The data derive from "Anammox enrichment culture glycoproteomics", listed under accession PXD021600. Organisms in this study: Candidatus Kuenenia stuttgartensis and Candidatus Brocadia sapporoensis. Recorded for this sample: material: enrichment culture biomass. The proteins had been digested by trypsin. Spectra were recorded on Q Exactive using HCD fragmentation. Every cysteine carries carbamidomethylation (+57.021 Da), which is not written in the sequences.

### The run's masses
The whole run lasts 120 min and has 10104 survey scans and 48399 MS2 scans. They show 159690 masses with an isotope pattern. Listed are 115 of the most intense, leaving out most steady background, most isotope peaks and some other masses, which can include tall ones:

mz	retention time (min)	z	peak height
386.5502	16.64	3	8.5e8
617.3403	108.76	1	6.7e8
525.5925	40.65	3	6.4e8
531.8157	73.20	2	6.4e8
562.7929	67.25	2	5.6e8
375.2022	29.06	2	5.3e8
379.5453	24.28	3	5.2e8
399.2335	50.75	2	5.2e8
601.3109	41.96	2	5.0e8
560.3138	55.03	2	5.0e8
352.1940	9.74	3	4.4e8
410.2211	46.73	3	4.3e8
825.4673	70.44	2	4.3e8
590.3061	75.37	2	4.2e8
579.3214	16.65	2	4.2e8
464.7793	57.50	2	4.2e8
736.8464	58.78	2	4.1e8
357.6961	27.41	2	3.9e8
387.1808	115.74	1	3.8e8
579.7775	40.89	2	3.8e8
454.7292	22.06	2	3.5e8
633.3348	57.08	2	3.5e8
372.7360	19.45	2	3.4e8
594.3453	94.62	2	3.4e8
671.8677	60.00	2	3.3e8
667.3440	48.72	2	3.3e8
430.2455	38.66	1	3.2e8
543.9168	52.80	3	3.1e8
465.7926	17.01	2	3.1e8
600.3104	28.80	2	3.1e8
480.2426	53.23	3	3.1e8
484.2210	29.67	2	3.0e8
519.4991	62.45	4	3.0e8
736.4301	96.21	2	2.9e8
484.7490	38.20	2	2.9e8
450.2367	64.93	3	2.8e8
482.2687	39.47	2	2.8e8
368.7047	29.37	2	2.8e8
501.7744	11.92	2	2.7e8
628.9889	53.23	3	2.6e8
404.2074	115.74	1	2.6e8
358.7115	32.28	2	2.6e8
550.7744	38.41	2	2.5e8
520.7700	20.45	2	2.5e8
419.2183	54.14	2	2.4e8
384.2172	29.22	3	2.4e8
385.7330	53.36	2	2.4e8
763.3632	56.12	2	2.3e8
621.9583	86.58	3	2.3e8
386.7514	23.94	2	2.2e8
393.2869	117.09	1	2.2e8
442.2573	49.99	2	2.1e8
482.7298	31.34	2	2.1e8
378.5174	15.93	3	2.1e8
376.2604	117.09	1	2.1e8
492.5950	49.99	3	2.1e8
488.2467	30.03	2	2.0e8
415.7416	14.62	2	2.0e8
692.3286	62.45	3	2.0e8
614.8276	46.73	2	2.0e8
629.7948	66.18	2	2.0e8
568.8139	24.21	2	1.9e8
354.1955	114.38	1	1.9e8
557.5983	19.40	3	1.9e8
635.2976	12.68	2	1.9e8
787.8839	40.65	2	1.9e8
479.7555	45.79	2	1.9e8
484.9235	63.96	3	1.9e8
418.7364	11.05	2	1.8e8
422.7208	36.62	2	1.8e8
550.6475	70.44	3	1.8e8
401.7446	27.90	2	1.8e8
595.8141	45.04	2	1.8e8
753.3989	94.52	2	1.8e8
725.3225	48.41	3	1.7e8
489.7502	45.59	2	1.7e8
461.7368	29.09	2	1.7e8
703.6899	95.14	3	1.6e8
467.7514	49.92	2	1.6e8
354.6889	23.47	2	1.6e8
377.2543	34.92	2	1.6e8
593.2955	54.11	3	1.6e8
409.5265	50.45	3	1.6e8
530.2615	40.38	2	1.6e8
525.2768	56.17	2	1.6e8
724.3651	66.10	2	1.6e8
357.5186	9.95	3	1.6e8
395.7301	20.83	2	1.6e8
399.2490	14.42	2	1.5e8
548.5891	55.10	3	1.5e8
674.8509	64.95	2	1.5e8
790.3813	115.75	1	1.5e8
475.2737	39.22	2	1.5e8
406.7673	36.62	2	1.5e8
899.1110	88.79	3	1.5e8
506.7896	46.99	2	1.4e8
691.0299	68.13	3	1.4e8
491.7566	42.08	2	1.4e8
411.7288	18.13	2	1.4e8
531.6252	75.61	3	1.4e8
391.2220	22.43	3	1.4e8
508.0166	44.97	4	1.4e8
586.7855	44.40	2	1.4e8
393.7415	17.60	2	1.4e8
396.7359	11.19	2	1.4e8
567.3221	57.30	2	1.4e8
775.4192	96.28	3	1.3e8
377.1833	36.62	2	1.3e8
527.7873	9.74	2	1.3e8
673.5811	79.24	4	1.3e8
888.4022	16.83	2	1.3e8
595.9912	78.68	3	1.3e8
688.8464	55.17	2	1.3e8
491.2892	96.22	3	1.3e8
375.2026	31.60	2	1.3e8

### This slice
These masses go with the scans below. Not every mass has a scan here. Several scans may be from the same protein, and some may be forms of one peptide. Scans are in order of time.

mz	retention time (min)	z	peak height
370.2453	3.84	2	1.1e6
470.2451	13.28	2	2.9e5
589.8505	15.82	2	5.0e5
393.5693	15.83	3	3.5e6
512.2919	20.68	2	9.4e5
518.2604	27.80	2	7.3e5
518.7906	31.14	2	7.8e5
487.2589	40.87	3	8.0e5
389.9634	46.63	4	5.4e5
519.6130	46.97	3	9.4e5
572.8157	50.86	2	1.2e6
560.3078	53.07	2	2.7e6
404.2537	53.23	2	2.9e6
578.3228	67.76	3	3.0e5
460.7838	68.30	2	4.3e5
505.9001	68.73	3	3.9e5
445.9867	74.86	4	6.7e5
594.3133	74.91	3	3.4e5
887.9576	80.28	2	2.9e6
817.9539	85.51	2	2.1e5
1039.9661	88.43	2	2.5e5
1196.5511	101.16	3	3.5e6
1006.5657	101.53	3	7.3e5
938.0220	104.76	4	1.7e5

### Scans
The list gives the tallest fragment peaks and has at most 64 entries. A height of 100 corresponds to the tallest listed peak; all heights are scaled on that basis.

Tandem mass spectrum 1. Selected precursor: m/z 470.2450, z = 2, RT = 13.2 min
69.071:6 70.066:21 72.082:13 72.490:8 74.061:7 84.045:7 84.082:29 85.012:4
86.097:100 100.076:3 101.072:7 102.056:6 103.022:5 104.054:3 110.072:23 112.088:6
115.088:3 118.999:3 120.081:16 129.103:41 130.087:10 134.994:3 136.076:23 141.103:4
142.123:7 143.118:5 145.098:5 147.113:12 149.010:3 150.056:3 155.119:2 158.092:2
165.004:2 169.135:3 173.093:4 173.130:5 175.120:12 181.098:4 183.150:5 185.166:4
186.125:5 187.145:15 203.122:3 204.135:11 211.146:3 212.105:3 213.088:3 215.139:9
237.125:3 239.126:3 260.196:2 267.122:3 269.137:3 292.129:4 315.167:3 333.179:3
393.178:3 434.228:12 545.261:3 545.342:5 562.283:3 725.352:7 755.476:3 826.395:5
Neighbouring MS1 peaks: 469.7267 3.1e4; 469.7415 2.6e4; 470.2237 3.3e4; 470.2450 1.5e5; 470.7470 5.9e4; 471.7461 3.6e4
Best match: ITYQTEGK
ID confidence: 0.99
Source protein: Uncharacterized protein (KsCSTR_28500, A0A2C9CKI2, Kuenenia stuttgartiensis)
Marked peaks:
147.113  y1
204.135  y2
333.179  y3
434.228  y4
562.283  y5
725.352  y6
826.395  y7
215.139  b2
129.103  y1-H2O
130.087  y1-NH3
186.125  y2-H2O
315.167  y3-H2O
545.261  y5-NH3
187.145  a2
393.178  int TYQ
74.061  immonium T
84.045  immonium E-H2O
84.082  immonium K-NH3
86.097  immonium L/I
101.072  immonium Q
102.056  immonium E
136.076  immonium Y

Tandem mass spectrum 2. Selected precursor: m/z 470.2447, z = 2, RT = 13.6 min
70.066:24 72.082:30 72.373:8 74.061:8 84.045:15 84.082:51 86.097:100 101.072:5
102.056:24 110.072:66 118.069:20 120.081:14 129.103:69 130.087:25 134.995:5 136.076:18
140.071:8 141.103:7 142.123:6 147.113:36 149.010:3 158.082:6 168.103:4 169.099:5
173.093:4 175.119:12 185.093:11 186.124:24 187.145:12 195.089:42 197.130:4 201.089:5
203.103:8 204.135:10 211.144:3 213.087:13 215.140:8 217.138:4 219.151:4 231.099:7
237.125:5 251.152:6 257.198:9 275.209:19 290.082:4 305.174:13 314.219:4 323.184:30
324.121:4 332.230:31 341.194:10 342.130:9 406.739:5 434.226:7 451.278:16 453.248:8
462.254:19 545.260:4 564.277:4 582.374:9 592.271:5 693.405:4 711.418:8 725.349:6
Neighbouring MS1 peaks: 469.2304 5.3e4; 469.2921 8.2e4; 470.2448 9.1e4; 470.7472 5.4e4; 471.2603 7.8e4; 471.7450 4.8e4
Same precursor as scan 1 and at about the same time. Shared peaks include scan 1's b2, y1, y2, y4 and y6.
Best match: ITYQTEGK
ID confidence: 0.95
Source protein: Uncharacterized protein (KsCSTR_28500, A0A2C9CKI2, Kuenenia stuttgartiensis)
Marked peaks:
147.113  y1
204.135  y2
434.226  y4
725.349  y6
215.140  b2
129.103  y1-H2O
130.087  y1-NH3
186.124  y2-H2O
545.260  y5-NH3
197.130  b2-H2O
187.145  a2
74.061  immonium T
84.045  immonium E-H2O
84.082  immonium K-NH3
86.097  immonium L/I
101.072  immonium Q
102.056  immonium E
136.076  immonium Y

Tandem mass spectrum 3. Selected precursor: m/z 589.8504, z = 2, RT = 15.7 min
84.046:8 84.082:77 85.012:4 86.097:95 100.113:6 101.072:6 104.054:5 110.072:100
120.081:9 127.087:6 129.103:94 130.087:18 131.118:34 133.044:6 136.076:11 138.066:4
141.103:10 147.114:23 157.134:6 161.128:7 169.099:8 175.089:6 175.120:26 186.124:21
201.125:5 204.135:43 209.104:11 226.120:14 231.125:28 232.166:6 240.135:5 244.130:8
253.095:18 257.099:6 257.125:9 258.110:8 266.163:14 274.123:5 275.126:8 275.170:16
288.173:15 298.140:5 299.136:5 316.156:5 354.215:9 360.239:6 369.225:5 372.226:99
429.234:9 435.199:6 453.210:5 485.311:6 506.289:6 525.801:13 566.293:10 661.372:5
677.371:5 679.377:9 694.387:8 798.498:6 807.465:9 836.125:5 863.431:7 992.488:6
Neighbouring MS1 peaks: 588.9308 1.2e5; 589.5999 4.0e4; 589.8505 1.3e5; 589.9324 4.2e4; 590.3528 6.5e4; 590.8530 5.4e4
Best match: KHDTVLIPAGK
ID confidence: 0.99
Source protein: Sulfatase-modifying factor enzyme-like domain-containing protein (KSMBR1_3787, A0A2C9CKT8, Kuenenia stuttgartiensis)
Marked peaks:
147.114  y1
204.135  y2
275.170  y3
372.226  y4
485.311  y5
798.498  y8
525.801  y10++
266.163  b2
694.387  b6
807.465  b7
129.103  y1-H2O
130.087  y1-NH3
186.124  y2-H2O
354.215  y4-H2O
677.371  b6-NH3
141.103  int PA-CO
169.099  int PA
201.125  int TV
226.120  int PAG
253.095  int HD
429.234  int DTVL
453.210  int HDTV
84.082  immonium K-NH3
86.097  immonium L/I
110.072  immonium H

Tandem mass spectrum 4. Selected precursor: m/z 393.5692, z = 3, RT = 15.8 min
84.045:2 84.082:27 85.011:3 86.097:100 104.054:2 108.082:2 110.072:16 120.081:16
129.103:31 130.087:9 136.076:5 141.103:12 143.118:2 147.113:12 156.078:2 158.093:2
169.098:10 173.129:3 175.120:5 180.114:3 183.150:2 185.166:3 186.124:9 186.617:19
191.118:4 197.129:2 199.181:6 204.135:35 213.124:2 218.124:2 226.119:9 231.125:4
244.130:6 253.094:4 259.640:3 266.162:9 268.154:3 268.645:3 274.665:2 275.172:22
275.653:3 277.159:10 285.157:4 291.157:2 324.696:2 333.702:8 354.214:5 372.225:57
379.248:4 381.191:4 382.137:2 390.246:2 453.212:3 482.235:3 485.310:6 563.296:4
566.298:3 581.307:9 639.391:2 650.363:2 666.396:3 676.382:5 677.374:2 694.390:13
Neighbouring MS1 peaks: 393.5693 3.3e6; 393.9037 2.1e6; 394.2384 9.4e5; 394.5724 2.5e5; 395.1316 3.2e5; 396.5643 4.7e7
Same neutral mass as scan 3, in a different charge state and at about the same time. Recurring here: scan 3's b2, b6, y1, y2, y3, y4 and y5.
Best match: KHDTVLIPAGK
ID confidence: 0.99
Source protein: Sulfatase-modifying factor enzyme-like domain-containing protein (KSMBR1_3787, A0A2C9CKT8, Kuenenia stuttgartiensis)
Marked peaks:
147.113  y1
204.135  y2
275.172  y3
372.225  y4
186.617  y4++
485.310  y5
266.162  b2
381.191  b3
482.235  b4
581.307  b5
291.157  b5++
694.390  b6
129.103  y1-H2O
130.087  y1-NH3
186.124  y2-H2O
354.214  y4-H2O
563.296  b5-H2O
676.382  b6-H2O
666.396  a6
141.103  int PA-CO
169.098  int PA
226.119  int PAG
253.094  int HD
453.212  int HDTV
84.082  immonium K-NH3
86.097  immonium L/I
110.072  immonium H

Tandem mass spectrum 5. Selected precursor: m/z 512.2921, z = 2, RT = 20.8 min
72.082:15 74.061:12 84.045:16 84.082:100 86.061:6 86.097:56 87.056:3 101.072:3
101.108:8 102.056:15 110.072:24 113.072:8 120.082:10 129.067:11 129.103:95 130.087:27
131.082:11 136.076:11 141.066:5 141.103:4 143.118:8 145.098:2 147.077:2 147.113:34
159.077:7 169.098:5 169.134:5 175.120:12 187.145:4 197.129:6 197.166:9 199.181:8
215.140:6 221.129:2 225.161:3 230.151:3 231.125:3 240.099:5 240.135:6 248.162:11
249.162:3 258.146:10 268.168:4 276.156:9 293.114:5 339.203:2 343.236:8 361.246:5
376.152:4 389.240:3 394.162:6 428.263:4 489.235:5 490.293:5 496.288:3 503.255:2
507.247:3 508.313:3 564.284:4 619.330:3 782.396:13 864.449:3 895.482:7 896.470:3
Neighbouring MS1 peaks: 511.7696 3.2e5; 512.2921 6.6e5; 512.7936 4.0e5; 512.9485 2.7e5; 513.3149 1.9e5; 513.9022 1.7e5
Best match: KLYETIEK
ID confidence: 0.99
Source protein: Uncharacterized protein (KsCSTR_28500, A0A2C9CKI2, Kuenenia stuttgartiensis)
Marked peaks:
147.113  y1
276.156  y2
389.240  y3
490.293  y4
619.330  y5
782.396  y6
895.482  y7
129.103  y1-H2O
130.087  y1-NH3
258.146  y2-H2O
225.161  b2-NH3
101.108  a1
376.152  int YET-H2O
394.162  int YET
507.247  int LYET
74.061  immonium T
84.045  immonium E-H2O
84.082  immonium K-NH3
86.097  immonium L/I
102.056  immonium E
136.076  immonium Y

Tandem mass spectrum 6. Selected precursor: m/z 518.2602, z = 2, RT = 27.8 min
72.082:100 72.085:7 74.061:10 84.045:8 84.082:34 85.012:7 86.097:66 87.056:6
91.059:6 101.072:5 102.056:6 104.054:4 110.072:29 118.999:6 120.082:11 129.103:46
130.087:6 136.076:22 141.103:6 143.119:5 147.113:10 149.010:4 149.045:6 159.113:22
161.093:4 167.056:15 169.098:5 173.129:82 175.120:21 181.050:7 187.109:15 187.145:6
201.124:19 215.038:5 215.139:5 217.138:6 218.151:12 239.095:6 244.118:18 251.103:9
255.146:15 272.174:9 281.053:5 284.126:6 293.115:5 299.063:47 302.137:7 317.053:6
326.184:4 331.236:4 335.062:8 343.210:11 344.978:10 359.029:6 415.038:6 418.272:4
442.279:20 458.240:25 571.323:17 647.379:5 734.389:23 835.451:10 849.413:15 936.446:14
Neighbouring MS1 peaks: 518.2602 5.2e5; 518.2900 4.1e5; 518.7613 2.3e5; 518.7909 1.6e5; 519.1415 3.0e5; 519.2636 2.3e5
Best match: VSDYEVAPR
ID confidence: 0.99
Source protein: Putative NAD(P) oxidoreductase, FAD-containing subunit (KsCSTR_10300, Q1PYR5, Kuenenia stuttgartiensis)
Marked peaks:
175.120  y1
272.174  y2
343.210  y3
442.279  y4
571.323  y5
734.389  y6
849.413  y7
936.446  y8
187.109  b2
302.137  b3
255.146  y2-NH3
326.184  y3-NH3
169.098  b2-H2O
284.126  b3-H2O
159.113  a2
72.082  immonium V
84.045  immonium E-H2O
102.056  immonium E
136.076  immonium Y

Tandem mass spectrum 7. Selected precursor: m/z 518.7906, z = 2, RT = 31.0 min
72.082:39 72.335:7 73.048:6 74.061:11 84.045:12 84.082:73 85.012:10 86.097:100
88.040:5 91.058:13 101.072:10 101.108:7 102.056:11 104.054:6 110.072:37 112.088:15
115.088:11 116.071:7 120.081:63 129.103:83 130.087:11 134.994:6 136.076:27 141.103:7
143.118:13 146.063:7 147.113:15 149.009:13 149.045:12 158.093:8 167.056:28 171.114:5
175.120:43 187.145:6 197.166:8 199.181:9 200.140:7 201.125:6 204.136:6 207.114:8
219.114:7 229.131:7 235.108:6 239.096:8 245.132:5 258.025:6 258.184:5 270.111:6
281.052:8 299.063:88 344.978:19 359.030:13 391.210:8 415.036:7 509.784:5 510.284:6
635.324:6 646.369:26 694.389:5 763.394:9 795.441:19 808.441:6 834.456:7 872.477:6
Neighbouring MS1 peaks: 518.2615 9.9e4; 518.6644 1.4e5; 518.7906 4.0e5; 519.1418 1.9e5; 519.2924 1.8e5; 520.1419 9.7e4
Best match: FSRPFQVR
ID confidence: 0.55
Source protein: Sulfatase-modifying factor enzyme-like domain-containing protein (KSMBR1_3787, A0A2C9CKT8, Kuenenia stuttgartiensis), if the peptide is right
Marked peaks:
175.120  y1
646.369  y5
235.108  b2
391.210  b3
635.324  b5
763.394  b6
158.093  y1-NH3
872.477  y7-NH3
207.114  a2
509.784  precursor-H2O++
510.284  precursor-NH3++
72.082  immonium V
84.045  immonium Q-NH3
101.072  immonium Q
112.088  immonium R-NH3
120.081  immonium F

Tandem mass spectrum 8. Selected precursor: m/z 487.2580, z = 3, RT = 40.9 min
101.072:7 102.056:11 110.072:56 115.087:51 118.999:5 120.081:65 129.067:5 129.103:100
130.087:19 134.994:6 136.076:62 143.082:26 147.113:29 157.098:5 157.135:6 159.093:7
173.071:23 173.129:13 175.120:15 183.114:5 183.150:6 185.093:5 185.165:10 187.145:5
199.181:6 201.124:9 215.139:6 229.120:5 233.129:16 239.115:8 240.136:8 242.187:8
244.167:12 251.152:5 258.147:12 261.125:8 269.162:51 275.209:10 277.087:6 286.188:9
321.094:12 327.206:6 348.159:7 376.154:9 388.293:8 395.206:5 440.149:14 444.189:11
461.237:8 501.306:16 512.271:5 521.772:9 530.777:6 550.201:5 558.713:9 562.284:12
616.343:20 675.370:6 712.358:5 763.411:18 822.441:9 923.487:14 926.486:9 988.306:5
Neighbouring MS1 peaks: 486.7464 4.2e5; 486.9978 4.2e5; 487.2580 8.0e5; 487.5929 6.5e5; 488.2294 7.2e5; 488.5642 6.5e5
Best match: AAGSIHTFLTGQEK
ID confidence: 0.99
Source protein: Putative NAD(P) oxidoreductase, FAD-containing subunit (KsCSTR_10300, Q1PYR5, Kuenenia stuttgartiensis)
Marked peaks:
147.113  y1
461.237  y4
562.284  y5
675.370  y6
822.441  y7
923.487  y8
530.777  y9++
143.082  b2
129.103  y1-H2O
130.087  y1-NH3
258.147  y2-H2O
521.772  y9-H2O++
115.087  a2
395.206  int GSIH
101.072  immonium Q
102.056  immonium E
110.072  immonium H
120.081  immonium F

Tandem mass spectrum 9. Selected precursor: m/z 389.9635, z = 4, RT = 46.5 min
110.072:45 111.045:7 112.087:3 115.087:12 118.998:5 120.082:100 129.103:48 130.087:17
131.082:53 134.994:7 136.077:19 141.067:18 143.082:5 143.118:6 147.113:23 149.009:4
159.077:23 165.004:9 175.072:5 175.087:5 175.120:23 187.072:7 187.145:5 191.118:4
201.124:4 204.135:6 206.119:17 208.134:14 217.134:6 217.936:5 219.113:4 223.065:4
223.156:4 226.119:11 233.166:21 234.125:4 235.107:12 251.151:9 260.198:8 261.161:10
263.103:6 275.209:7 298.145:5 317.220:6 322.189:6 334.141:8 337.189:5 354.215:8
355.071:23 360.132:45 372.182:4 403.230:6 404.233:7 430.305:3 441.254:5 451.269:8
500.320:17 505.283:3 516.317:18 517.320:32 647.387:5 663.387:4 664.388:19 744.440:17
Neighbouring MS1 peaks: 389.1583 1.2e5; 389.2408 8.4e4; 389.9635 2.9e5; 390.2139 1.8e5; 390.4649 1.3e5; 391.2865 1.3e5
Best match: SAADFALHPFPQKK
ID confidence: 0.99
Source protein: Putative NAD(P) oxidoreductase, FAD-containing subunit (KsCSTR_10300, Q1PYR5, Kuenenia stuttgartiensis)
Marked peaks:
147.113  y1
275.209  y2
500.320  y4
647.387  y5
744.440  y6
441.254  y7++
159.077  b2
129.103  y1-H2O
130.087  y1-NH3
141.067  b2-H2O
131.082  a2
322.189  int ALH
334.141  int ADF
354.215  int PQK
110.072  immonium H
120.082  immonium F

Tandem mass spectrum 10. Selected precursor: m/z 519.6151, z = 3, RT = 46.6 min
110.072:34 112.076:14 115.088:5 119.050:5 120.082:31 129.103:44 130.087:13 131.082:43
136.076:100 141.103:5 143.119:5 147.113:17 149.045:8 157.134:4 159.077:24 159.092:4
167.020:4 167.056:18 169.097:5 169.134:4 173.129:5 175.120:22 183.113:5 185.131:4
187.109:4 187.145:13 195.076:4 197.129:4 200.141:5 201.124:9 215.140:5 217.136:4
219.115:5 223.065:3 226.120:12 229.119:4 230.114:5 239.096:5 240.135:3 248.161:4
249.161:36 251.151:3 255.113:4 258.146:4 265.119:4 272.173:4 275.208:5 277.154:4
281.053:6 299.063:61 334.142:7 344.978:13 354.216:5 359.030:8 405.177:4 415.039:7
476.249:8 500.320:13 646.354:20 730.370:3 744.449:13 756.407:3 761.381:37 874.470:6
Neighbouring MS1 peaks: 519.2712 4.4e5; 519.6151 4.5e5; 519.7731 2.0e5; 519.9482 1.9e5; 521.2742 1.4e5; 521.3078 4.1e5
The same neutral mass as scan 9, at another charge and at about the same time. The peaks in common include that scan's b2, y1, y2, y4 and y6.
Best match: SAADFALHPFPQKK
ID confidence: 0.90
Source protein: Putative NAD(P) oxidoreductase, FAD-containing subunit (KsCSTR_10300, Q1PYR5, Kuenenia stuttgartiensis)
Marked peaks:
147.113  y1
275.208  y2
500.320  y4
744.449  y6
159.077  b2
230.114  b3
129.103  y1-H2O
130.087  y1-NH3
131.082  a2
334.142  int ADF
354.216  int PQK
405.177  int AADF
110.072  immonium H
120.082  immonium F

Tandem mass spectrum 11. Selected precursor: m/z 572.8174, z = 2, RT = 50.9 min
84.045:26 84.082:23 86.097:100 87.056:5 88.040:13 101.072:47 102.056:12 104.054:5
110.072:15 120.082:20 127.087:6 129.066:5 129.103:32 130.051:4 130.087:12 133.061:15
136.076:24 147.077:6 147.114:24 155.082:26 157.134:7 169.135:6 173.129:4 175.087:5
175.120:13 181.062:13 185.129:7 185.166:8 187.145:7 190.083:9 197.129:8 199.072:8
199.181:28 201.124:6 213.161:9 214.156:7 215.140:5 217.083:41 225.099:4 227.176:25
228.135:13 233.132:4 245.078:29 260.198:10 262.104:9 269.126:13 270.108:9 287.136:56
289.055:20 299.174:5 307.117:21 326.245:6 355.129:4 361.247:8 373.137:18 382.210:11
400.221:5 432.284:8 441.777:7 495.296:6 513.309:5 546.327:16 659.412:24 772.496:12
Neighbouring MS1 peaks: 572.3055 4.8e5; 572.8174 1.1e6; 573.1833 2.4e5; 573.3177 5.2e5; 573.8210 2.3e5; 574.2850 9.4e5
Best match: DEQILNATIK
ID confidence: 0.99
Source protein: Sulfatase-modifying factor enzyme-like domain-containing protein (KSMBR1_3787, A0A2C9CKT8, Kuenenia stuttgartiensis)
Marked peaks:
147.114  y1
260.198  y2
361.247  y3
432.284  y4
546.327  y5
659.412  y6
772.496  y7
245.078  b2
373.137  b3
129.103  y1-H2O
130.087  y1-NH3
441.777  y8-H2O++
355.129  b3-H2O
88.040  a1
217.083  a2
269.126  int NAT-H2O
287.136  int NAT
299.174  int LNA
400.221  int LNAT
84.045  immonium E-H2O
84.082  immonium K-NH3
86.097  immonium L/I
87.056  immonium N
101.072  immonium Q
102.056  immonium E

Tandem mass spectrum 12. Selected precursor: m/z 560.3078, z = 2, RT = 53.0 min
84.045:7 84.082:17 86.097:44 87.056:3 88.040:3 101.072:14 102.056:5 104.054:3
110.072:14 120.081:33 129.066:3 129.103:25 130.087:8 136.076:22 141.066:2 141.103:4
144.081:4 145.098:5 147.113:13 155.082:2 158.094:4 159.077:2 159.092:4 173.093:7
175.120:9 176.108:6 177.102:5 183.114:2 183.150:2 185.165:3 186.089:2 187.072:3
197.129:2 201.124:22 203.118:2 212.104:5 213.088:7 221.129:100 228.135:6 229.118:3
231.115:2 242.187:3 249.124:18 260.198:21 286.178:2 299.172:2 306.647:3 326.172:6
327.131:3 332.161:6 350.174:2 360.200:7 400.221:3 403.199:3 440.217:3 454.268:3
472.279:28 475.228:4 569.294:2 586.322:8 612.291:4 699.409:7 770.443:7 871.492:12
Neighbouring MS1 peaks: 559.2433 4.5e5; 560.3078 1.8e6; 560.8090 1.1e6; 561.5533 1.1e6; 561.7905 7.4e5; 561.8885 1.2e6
Best match: TFTALNPDLK
ID confidence: 0.99
Source protein: Uncharacterized protein (KsCSTR_28500, A0A2C9CKI2, Kuenenia stuttgartiensis)
Marked peaks:
147.113  y1
260.198  y2
472.279  y4
586.322  y5
699.409  y6
770.443  y7
871.492  y8
249.124  b2
350.174  b3
129.103  y1-H2O
130.087  y1-NH3
242.187  y2-H2O
454.268  y4-H2O
569.294  y5-NH3
231.115  b2-H2O
332.161  b3-H2O
403.199  b4-H2O
221.129  a2
145.098  int TA-CO
155.082  int TA-H2O
173.093  int TA
201.124  int DL-CO
212.104  int NP
213.088  int PD
228.135  int LN
229.118  int DL
286.178  int TAL
299.172  int ALN
326.172  int PDL
327.131  int NPD
400.221  int TALN
440.217  int LNPD
84.082  immonium K-NH3
86.097  immonium L/I
87.056  immonium N
88.040  immonium D
120.081  immonium F

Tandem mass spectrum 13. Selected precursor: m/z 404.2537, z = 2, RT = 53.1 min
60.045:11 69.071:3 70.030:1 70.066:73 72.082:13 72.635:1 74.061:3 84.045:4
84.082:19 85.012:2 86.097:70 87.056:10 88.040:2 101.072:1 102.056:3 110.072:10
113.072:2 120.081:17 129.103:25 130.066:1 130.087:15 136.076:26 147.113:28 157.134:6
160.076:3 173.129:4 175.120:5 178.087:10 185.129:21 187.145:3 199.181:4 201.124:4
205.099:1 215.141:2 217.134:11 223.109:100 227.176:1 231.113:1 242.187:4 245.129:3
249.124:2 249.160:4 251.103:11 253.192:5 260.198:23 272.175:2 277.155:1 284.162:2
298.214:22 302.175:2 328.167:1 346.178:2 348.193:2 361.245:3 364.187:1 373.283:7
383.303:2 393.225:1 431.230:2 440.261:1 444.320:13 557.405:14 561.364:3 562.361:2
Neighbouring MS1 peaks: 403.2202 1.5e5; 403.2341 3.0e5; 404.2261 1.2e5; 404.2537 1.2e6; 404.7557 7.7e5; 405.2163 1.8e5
Best match: SYIALLK
ID confidence: 0.98
Source protein: Sulfatase-modifying factor enzyme-like domain-containing protein (KSMBR1_3787, A0A2C9CKT8, Kuenenia stuttgartiensis)
Marked peaks:
147.113  y1
260.198  y2
373.283  y3
444.320  y4
557.405  y5
251.103  b2
364.187  b3
129.103  y1-H2O
130.087  y1-NH3
242.187  y2-H2O
346.178  b3-H2O
60.045  a1
223.109  a2
157.134  int IA-CO
185.129  int IA
199.181  int LL-CO
227.176  int LL
249.160  int YI-CO
277.155  int YI
298.214  int IAL
348.193  int YIA
84.082  immonium K-NH3
86.097  immonium L/I
136.076  immonium Y

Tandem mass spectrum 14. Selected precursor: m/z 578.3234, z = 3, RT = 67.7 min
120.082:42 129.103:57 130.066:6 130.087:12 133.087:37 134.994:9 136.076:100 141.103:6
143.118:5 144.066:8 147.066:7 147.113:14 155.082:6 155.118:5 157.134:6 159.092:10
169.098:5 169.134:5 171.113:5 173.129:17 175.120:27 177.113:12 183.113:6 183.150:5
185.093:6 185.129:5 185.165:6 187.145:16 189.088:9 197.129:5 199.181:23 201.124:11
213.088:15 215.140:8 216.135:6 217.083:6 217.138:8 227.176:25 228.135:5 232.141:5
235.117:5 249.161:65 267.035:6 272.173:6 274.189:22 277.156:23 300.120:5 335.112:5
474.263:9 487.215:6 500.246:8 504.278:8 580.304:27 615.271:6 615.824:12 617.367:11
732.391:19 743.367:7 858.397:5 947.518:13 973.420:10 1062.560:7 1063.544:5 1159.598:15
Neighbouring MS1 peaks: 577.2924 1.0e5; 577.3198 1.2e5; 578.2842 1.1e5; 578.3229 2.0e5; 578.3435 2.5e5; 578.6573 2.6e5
Best match: YIILAPDSKDITEVR
ID confidence: 0.99
Source protein: Sulfatase-modifying factor enzyme-like domain-containing protein (KSMBR1_3787, A0A2C9CKT8, Kuenenia stuttgartiensis)
Marked peaks:
175.120  y1
274.189  y2
504.278  y4
617.367  y5
732.391  y6
947.518  y8
474.263  y8++
1062.560  y9
1159.598  y10
580.304  y10++
615.824  y11++
277.156  b2
249.161  a2
141.103  int AP-CO
157.134  int LA-CO
169.098  int AP
185.093  int PD-CO
185.129  int LA
187.145  int IT-CO
197.129  int IT-H2O
199.181  int II-CO
213.088  int PD
215.140  int IT
216.135  int SK
227.176  int II
300.120  int PDS
136.076  immonium Y

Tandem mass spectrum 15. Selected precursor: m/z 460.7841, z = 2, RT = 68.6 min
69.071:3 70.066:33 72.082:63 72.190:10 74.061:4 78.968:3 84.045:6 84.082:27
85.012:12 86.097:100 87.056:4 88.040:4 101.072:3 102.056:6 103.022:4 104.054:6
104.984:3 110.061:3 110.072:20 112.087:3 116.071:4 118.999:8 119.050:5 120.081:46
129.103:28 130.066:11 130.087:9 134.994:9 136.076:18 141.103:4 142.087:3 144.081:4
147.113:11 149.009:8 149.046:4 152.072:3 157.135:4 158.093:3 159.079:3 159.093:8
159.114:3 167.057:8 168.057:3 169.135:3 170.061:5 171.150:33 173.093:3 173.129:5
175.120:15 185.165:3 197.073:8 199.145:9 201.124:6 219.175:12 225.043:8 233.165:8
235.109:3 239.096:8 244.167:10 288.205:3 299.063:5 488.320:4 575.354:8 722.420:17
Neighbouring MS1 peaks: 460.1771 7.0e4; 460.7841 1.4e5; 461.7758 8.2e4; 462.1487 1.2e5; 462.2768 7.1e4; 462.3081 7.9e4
Best match: VVFSISLR
ID confidence: 0.99
Source protein: Uncharacterized protein (KsCSTR_28500, A0A2C9CKI2, Kuenenia stuttgartiensis)
Marked peaks:
175.120  y1
288.205  y2
488.320  y4
575.354  y5
722.420  y6
199.145  b2
158.093  y1-NH3
171.150  a2
173.129  int SI-CO
201.124  int SI
235.109  int FS
72.082  immonium V
86.097  immonium L/I
112.087  immonium R-NH3
120.081  immonium F

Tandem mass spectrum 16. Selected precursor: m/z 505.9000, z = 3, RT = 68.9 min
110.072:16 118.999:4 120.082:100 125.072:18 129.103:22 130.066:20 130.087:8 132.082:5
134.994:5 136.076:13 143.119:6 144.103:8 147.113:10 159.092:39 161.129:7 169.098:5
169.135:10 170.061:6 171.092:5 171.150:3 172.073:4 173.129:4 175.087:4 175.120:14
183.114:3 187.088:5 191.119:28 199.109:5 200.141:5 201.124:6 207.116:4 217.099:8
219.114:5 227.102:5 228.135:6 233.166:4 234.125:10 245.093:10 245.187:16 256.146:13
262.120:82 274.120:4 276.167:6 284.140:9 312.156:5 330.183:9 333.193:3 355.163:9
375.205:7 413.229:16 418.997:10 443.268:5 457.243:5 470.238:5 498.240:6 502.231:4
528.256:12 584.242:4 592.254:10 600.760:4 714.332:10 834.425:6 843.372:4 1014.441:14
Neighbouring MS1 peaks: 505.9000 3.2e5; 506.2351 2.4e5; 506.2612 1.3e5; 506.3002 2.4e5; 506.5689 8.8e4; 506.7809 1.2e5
Best match: AFPWGNEWDHTR
ID confidence: 0.99
Source protein: Sulfatase-modifying factor enzyme-like domain-containing protein (KSMBR1_3787, A0A2C9CKT8, Kuenenia stuttgartiensis)
Marked peaks:
175.120  y1
276.167  y2
413.229  y3
207.116  y3++
528.256  y4
714.332  y5
843.372  y6
1014.441  y8
600.760  y9++
219.114  b2
592.254  y9-NH3++
191.119  a2
110.072  immonium H
120.082  immonium F
159.092  immonium W

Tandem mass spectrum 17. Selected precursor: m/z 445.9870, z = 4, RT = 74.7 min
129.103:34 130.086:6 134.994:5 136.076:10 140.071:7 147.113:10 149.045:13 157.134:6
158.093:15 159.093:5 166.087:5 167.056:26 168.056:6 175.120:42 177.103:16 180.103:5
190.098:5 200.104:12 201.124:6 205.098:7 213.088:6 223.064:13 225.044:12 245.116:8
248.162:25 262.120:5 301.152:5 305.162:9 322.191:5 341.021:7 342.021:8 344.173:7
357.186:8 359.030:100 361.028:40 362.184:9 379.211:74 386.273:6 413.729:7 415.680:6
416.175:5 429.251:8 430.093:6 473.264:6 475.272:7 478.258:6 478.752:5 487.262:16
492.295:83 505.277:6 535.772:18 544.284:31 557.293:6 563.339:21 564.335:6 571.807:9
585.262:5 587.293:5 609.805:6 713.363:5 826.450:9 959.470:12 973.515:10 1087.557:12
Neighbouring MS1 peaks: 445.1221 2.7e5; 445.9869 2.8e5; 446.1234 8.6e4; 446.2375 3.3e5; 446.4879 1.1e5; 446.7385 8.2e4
Best match: KSERPDLFNMAIGFR
ID confidence: 0.99
Source protein: Sulfatase-modifying factor enzyme-like domain-containing protein (KSMBR1_3787, A0A2C9CKT8, Kuenenia stuttgartiensis)
Marked peaks:
175.120  y1
322.191  y2
379.211  y3
492.295  y4
563.339  y5
713.363  b6
357.186  b6++
826.450  b7
413.729  b7++
973.515  b8
487.262  b8++
1087.557  b9
544.284  b9++
609.805  b10++
158.093  y1-NH3
305.162  y2-NH3
362.184  y3-NH3
475.272  y4-NH3
478.258  b8-H2O++
478.752  b8-NH3++
535.772  b9-NH3++
177.103  int GF-CO
205.098  int GF
213.088  int PD
262.120  int FN

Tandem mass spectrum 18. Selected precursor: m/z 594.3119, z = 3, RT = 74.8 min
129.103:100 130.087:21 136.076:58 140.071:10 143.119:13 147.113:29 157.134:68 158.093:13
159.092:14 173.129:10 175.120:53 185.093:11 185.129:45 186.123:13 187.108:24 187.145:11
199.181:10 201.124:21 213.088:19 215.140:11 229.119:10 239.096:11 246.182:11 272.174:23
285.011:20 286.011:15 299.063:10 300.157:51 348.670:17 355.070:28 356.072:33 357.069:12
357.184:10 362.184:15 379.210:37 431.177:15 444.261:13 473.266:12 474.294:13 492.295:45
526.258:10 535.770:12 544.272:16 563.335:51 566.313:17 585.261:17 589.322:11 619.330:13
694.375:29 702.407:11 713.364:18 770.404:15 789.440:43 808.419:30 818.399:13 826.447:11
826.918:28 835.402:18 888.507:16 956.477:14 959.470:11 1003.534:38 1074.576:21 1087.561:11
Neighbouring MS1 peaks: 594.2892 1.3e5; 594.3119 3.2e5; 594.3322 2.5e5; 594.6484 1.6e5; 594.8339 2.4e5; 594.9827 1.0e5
Same neutral mass as scan 17, at another charge and at about the same time. Shared peaks include that scan's b6, b6++, b7, b9, y1, y3, y4 and y5.
Best match: KSERPDLFNMAIGFR
ID confidence: 0.99
Source protein: Sulfatase-modifying factor enzyme-like domain-containing protein (KSMBR1_3787, A0A2C9CKT8, Kuenenia stuttgartiensis)
Marked peaks:
175.120  y1
379.210  y3
492.295  y4
563.335  y5
694.375  y6
808.419  y7
826.918  y14++
713.364  b6
357.184  b6++
826.447  b7
1087.561  b9
158.093  y1-NH3
362.184  y3-NH3
818.399  y14-NH3++
348.670  b6-NH3++
535.770  b9-NH3++
Another precursor seems to contribute: IADVSLDDLVK/2 at m/z 594.33, with y1 147.113, b2 185.129, y2 246.182, b3 300.157, y4 474.294, y5 589.322, y6 702.407, y7 789.440, y8 888.507, y9 1003.534, y10 1074.576

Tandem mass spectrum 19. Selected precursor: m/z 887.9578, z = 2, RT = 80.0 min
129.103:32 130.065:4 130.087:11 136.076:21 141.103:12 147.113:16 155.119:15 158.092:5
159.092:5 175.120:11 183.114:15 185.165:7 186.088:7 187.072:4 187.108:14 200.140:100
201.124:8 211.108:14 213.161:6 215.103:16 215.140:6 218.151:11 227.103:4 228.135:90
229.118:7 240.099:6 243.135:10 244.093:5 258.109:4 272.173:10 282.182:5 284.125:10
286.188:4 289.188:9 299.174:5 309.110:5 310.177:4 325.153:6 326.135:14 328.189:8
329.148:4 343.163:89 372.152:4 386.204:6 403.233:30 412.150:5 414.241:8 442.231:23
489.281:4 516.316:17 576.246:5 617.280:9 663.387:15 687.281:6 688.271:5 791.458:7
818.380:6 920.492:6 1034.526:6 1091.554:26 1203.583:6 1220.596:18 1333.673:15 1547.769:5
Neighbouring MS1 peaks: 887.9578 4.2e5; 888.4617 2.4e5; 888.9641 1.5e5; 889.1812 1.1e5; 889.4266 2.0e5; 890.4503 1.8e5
Best match: unassigned

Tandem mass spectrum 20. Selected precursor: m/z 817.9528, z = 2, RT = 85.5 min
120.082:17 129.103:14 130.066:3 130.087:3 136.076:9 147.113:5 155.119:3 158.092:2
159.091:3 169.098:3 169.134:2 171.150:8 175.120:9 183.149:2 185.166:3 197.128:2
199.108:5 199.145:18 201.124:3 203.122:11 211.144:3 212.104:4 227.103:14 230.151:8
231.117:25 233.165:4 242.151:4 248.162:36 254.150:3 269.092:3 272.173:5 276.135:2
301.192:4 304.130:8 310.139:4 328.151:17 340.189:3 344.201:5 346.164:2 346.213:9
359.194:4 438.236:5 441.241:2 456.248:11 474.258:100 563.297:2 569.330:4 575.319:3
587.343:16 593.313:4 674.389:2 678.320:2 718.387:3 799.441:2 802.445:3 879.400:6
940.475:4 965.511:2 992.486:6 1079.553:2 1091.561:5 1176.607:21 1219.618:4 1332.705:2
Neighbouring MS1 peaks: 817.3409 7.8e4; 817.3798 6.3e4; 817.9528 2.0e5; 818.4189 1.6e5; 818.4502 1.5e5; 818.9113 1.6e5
Best match: VVFLPNYQVSLAER
ID confidence: 0.99
Source protein: Alpha-1,4 glucan phosphorylase (GlgP, Q1Q798, Kuenenia stuttgartiensis)
Marked peaks:
175.120  y1
575.319  y5
674.389  y6
802.445  y7
965.511  y8
1079.553  y9
1176.607  y10
199.145  b2
346.213  b3
158.092  y1-NH3
474.258  y8-H2O++
171.150  a2
183.149  int LP-CO
201.124  int SL
211.144  int LP
212.104  int PN
120.082  immonium F
136.076  immonium Y

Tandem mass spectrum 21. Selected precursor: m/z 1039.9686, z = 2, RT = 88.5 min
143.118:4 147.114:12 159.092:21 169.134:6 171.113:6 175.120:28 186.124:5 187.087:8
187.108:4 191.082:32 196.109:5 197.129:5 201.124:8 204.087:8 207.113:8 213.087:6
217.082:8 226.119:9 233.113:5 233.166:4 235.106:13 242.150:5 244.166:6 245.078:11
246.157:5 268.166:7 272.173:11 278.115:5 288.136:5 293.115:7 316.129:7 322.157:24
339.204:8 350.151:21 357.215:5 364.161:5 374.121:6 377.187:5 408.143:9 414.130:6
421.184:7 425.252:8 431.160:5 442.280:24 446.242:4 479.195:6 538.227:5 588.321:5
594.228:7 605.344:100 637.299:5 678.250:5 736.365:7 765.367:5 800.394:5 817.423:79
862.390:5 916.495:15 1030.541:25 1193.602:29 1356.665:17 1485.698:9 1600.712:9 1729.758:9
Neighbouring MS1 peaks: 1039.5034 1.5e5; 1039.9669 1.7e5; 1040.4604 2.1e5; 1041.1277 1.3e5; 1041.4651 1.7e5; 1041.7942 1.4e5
Best match: YWEDEYYNVPDYPVAR
ID confidence: 0.99
Source protein: Sulfatase-modifying factor enzyme-like domain-containing protein (KSMBR1_3787, A0A2C9CKT8, Kuenenia stuttgartiensis)
Marked peaks:
175.120  y1
246.157  y2
442.280  y4
605.344  y5
817.423  y7
916.495  y8
1030.541  y9
1193.602  y10
1356.665  y11
1485.698  y12
350.151  b2
479.195  b3
594.228  b4
425.252  y4-NH3
588.321  y5-NH3
800.394  y7-NH3
322.157  a2
143.118  int VA-CO
169.134  int VP-CO
171.113  int VA
197.129  int VP
213.087  int PD
217.082  int ED-CO
245.078  int ED
268.166  int PVA
278.115  int YN
288.136  int WE-CO
293.115  int EY
316.129  int WE
374.121  int EDE
377.187  int YNV
408.143  int DEY
431.160  int WED
159.092  immonium W

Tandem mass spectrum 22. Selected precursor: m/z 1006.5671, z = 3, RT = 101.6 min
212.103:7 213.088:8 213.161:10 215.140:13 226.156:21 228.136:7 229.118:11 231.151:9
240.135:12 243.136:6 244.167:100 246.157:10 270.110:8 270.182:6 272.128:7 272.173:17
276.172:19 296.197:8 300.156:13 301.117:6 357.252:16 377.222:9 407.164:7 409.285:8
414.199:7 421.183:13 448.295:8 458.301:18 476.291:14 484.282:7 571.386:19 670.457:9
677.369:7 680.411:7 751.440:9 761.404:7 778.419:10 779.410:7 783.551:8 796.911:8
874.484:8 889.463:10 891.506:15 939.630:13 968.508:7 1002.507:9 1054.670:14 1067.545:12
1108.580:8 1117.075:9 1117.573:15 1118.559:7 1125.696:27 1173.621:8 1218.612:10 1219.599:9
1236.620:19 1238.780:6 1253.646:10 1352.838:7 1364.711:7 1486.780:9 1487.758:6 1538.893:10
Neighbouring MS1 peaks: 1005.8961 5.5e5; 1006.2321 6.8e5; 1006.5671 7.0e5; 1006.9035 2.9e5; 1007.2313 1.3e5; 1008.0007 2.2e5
Best match: unknown

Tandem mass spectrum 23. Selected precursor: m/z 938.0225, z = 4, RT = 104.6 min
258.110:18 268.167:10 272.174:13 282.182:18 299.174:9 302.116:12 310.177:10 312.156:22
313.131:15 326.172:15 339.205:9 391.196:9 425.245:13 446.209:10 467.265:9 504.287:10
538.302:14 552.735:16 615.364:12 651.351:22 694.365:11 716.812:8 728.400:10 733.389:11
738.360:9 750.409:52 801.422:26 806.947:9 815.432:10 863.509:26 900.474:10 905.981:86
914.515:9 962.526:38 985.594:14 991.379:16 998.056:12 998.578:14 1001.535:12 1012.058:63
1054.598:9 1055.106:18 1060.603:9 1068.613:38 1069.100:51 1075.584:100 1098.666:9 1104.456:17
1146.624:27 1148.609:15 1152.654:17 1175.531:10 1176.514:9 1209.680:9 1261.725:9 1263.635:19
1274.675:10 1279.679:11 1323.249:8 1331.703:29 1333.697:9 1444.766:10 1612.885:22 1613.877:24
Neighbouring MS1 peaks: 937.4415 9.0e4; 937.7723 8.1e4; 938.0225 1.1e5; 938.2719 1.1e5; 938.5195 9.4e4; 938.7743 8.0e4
Best match: RRPEVIEGSNFTIPVDLVIPAIGQAPDIVFLSER at M+1
ID confidence: 0.90
Source protein: Putative NAD(P) oxidoreductase, FAD-containing subunit (KsCSTR_10300, Q1PYR5, Kuenenia stuttgartiensis)
Marked peaks:
391.196  y3
504.287  y4
651.351  y5
326.172  y5++
750.409  y6
863.509  y7
1075.584  y9
538.302  y9++
1146.624  y10
1274.675  y11
1331.703  y12
1444.766  y13
1612.885  y15
806.947  y15++
905.981  b16++
962.526  b17++
1012.058  b18++
1068.613  b19++
1152.654  b21++
733.389  y6-NH3
1613.877  b30-H2O++
282.182  int IPA
299.174  int IGQ
312.156  int PVD
339.205  int PAIG
425.245  int IPVD
467.265  int PAIGQ

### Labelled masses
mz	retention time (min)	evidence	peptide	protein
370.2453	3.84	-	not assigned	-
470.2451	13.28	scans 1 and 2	ITYQTEGK	Uncharacterized protein (A0A2C9CKI2)
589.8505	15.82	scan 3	KHDTVLIPAGK	Sulfatase-modifying factor enzyme-like domain-containing protein (A0A2C9CKT8)
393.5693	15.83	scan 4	KHDTVLIPAGK	Sulfatase-modifying factor enzyme-like domain-containing protein (A0A2C9CKT8)
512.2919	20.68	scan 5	KLYETIEK	Uncharacterized protein (A0A2C9CKI2)
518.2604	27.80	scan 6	VSDYEVAPR	Putative NAD(P) oxidoreductase, FAD-containing subunit (Q1PYR5)
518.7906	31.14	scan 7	FSRPFQVR (uncertain)	Sulfatase-modifying factor enzyme-like domain-containing protein (A0A2C9CKT8), if the peptide is right
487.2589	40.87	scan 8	AAGSIHTFLTGQEK	Putative NAD(P) oxidoreductase, FAD-containing subunit (Q1PYR5)
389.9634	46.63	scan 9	SAADFALHPFPQKK	Putative NAD(P) oxidoreductase, FAD-containing subunit (Q1PYR5)
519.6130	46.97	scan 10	SAADFALHPFPQKK	Putative NAD(P) oxidoreductase, FAD-containing subunit (Q1PYR5)
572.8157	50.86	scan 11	DEQILNATIK	Sulfatase-modifying factor enzyme-like domain-containing protein (A0A2C9CKT8)
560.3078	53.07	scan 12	TFTALNPDLK	Uncharacterized protein (A0A2C9CKI2)
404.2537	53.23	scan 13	SYIALLK	Sulfatase-modifying factor enzyme-like domain-containing protein (A0A2C9CKT8)
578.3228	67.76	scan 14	YIILAPDSKDITEVR	Sulfatase-modifying factor enzyme-like domain-containing protein (A0A2C9CKT8)
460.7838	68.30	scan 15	VVFSISLR	Uncharacterized protein (A0A2C9CKI2)
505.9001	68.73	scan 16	AFPWGNEWDHTR	Sulfatase-modifying factor enzyme-like domain-containing protein (A0A2C9CKT8)
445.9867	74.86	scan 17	KSERPDLFNMAIGFR	Sulfatase-modifying factor enzyme-like domain-containing protein (A0A2C9CKT8)
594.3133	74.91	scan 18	KSERPDLFNMAIGFR	Sulfatase-modifying factor enzyme-like domain-containing protein (A0A2C9CKT8)
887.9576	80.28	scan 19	not assigned	-
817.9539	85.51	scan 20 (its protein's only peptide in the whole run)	VVFLPNYQVSLAER	GlgP (rests on one peptide)
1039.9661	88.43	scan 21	YWEDEYYNVPDYPVAR	Sulfatase-modifying factor enzyme-like domain-containing protein (A0A2C9CKT8)
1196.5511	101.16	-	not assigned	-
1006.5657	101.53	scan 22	not assigned	-
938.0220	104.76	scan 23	RRPEVIEGSNFTIPVDLVIPAIGQAPDIVFLSER at M+1	Putative NAD(P) oxidoreductase, FAD-containing subunit (Q1PYR5)

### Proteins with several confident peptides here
- Scans 1, 2, 5, 12 and 15: 4 peptides of Uncharacterized protein (KsCSTR_28500, A0A2C9CKI2, Kuenenia stuttgartiensis). These scans cover residues 21-28, 76-83 and 94-111 of its 119 residues.
- Scans 3, 4, 11, 13, 14, 16, 17, 18 and 21: 7 peptides of Sulfatase-modifying factor enzyme-like domain-containing protein (KSMBR1_3787, A0A2C9CKT8, Kuenenia stuttgartiensis). These scans cover residues 44-53, 188-209, 239-249, 314-329, 363-374 and 453-467 of its 476 residues. Scan 7 may belong here too.
- Scans 6, 8, 9, 10 and 23: 4 peptides of Putative NAD(P) oxidoreductase, FAD-containing subunit (KsCSTR_10300, Q1PYR5, Kuenenia stuttgartiensis). These scans cover residues 87-100, 327-360, 407-420 and 436-444 of its 566 residues.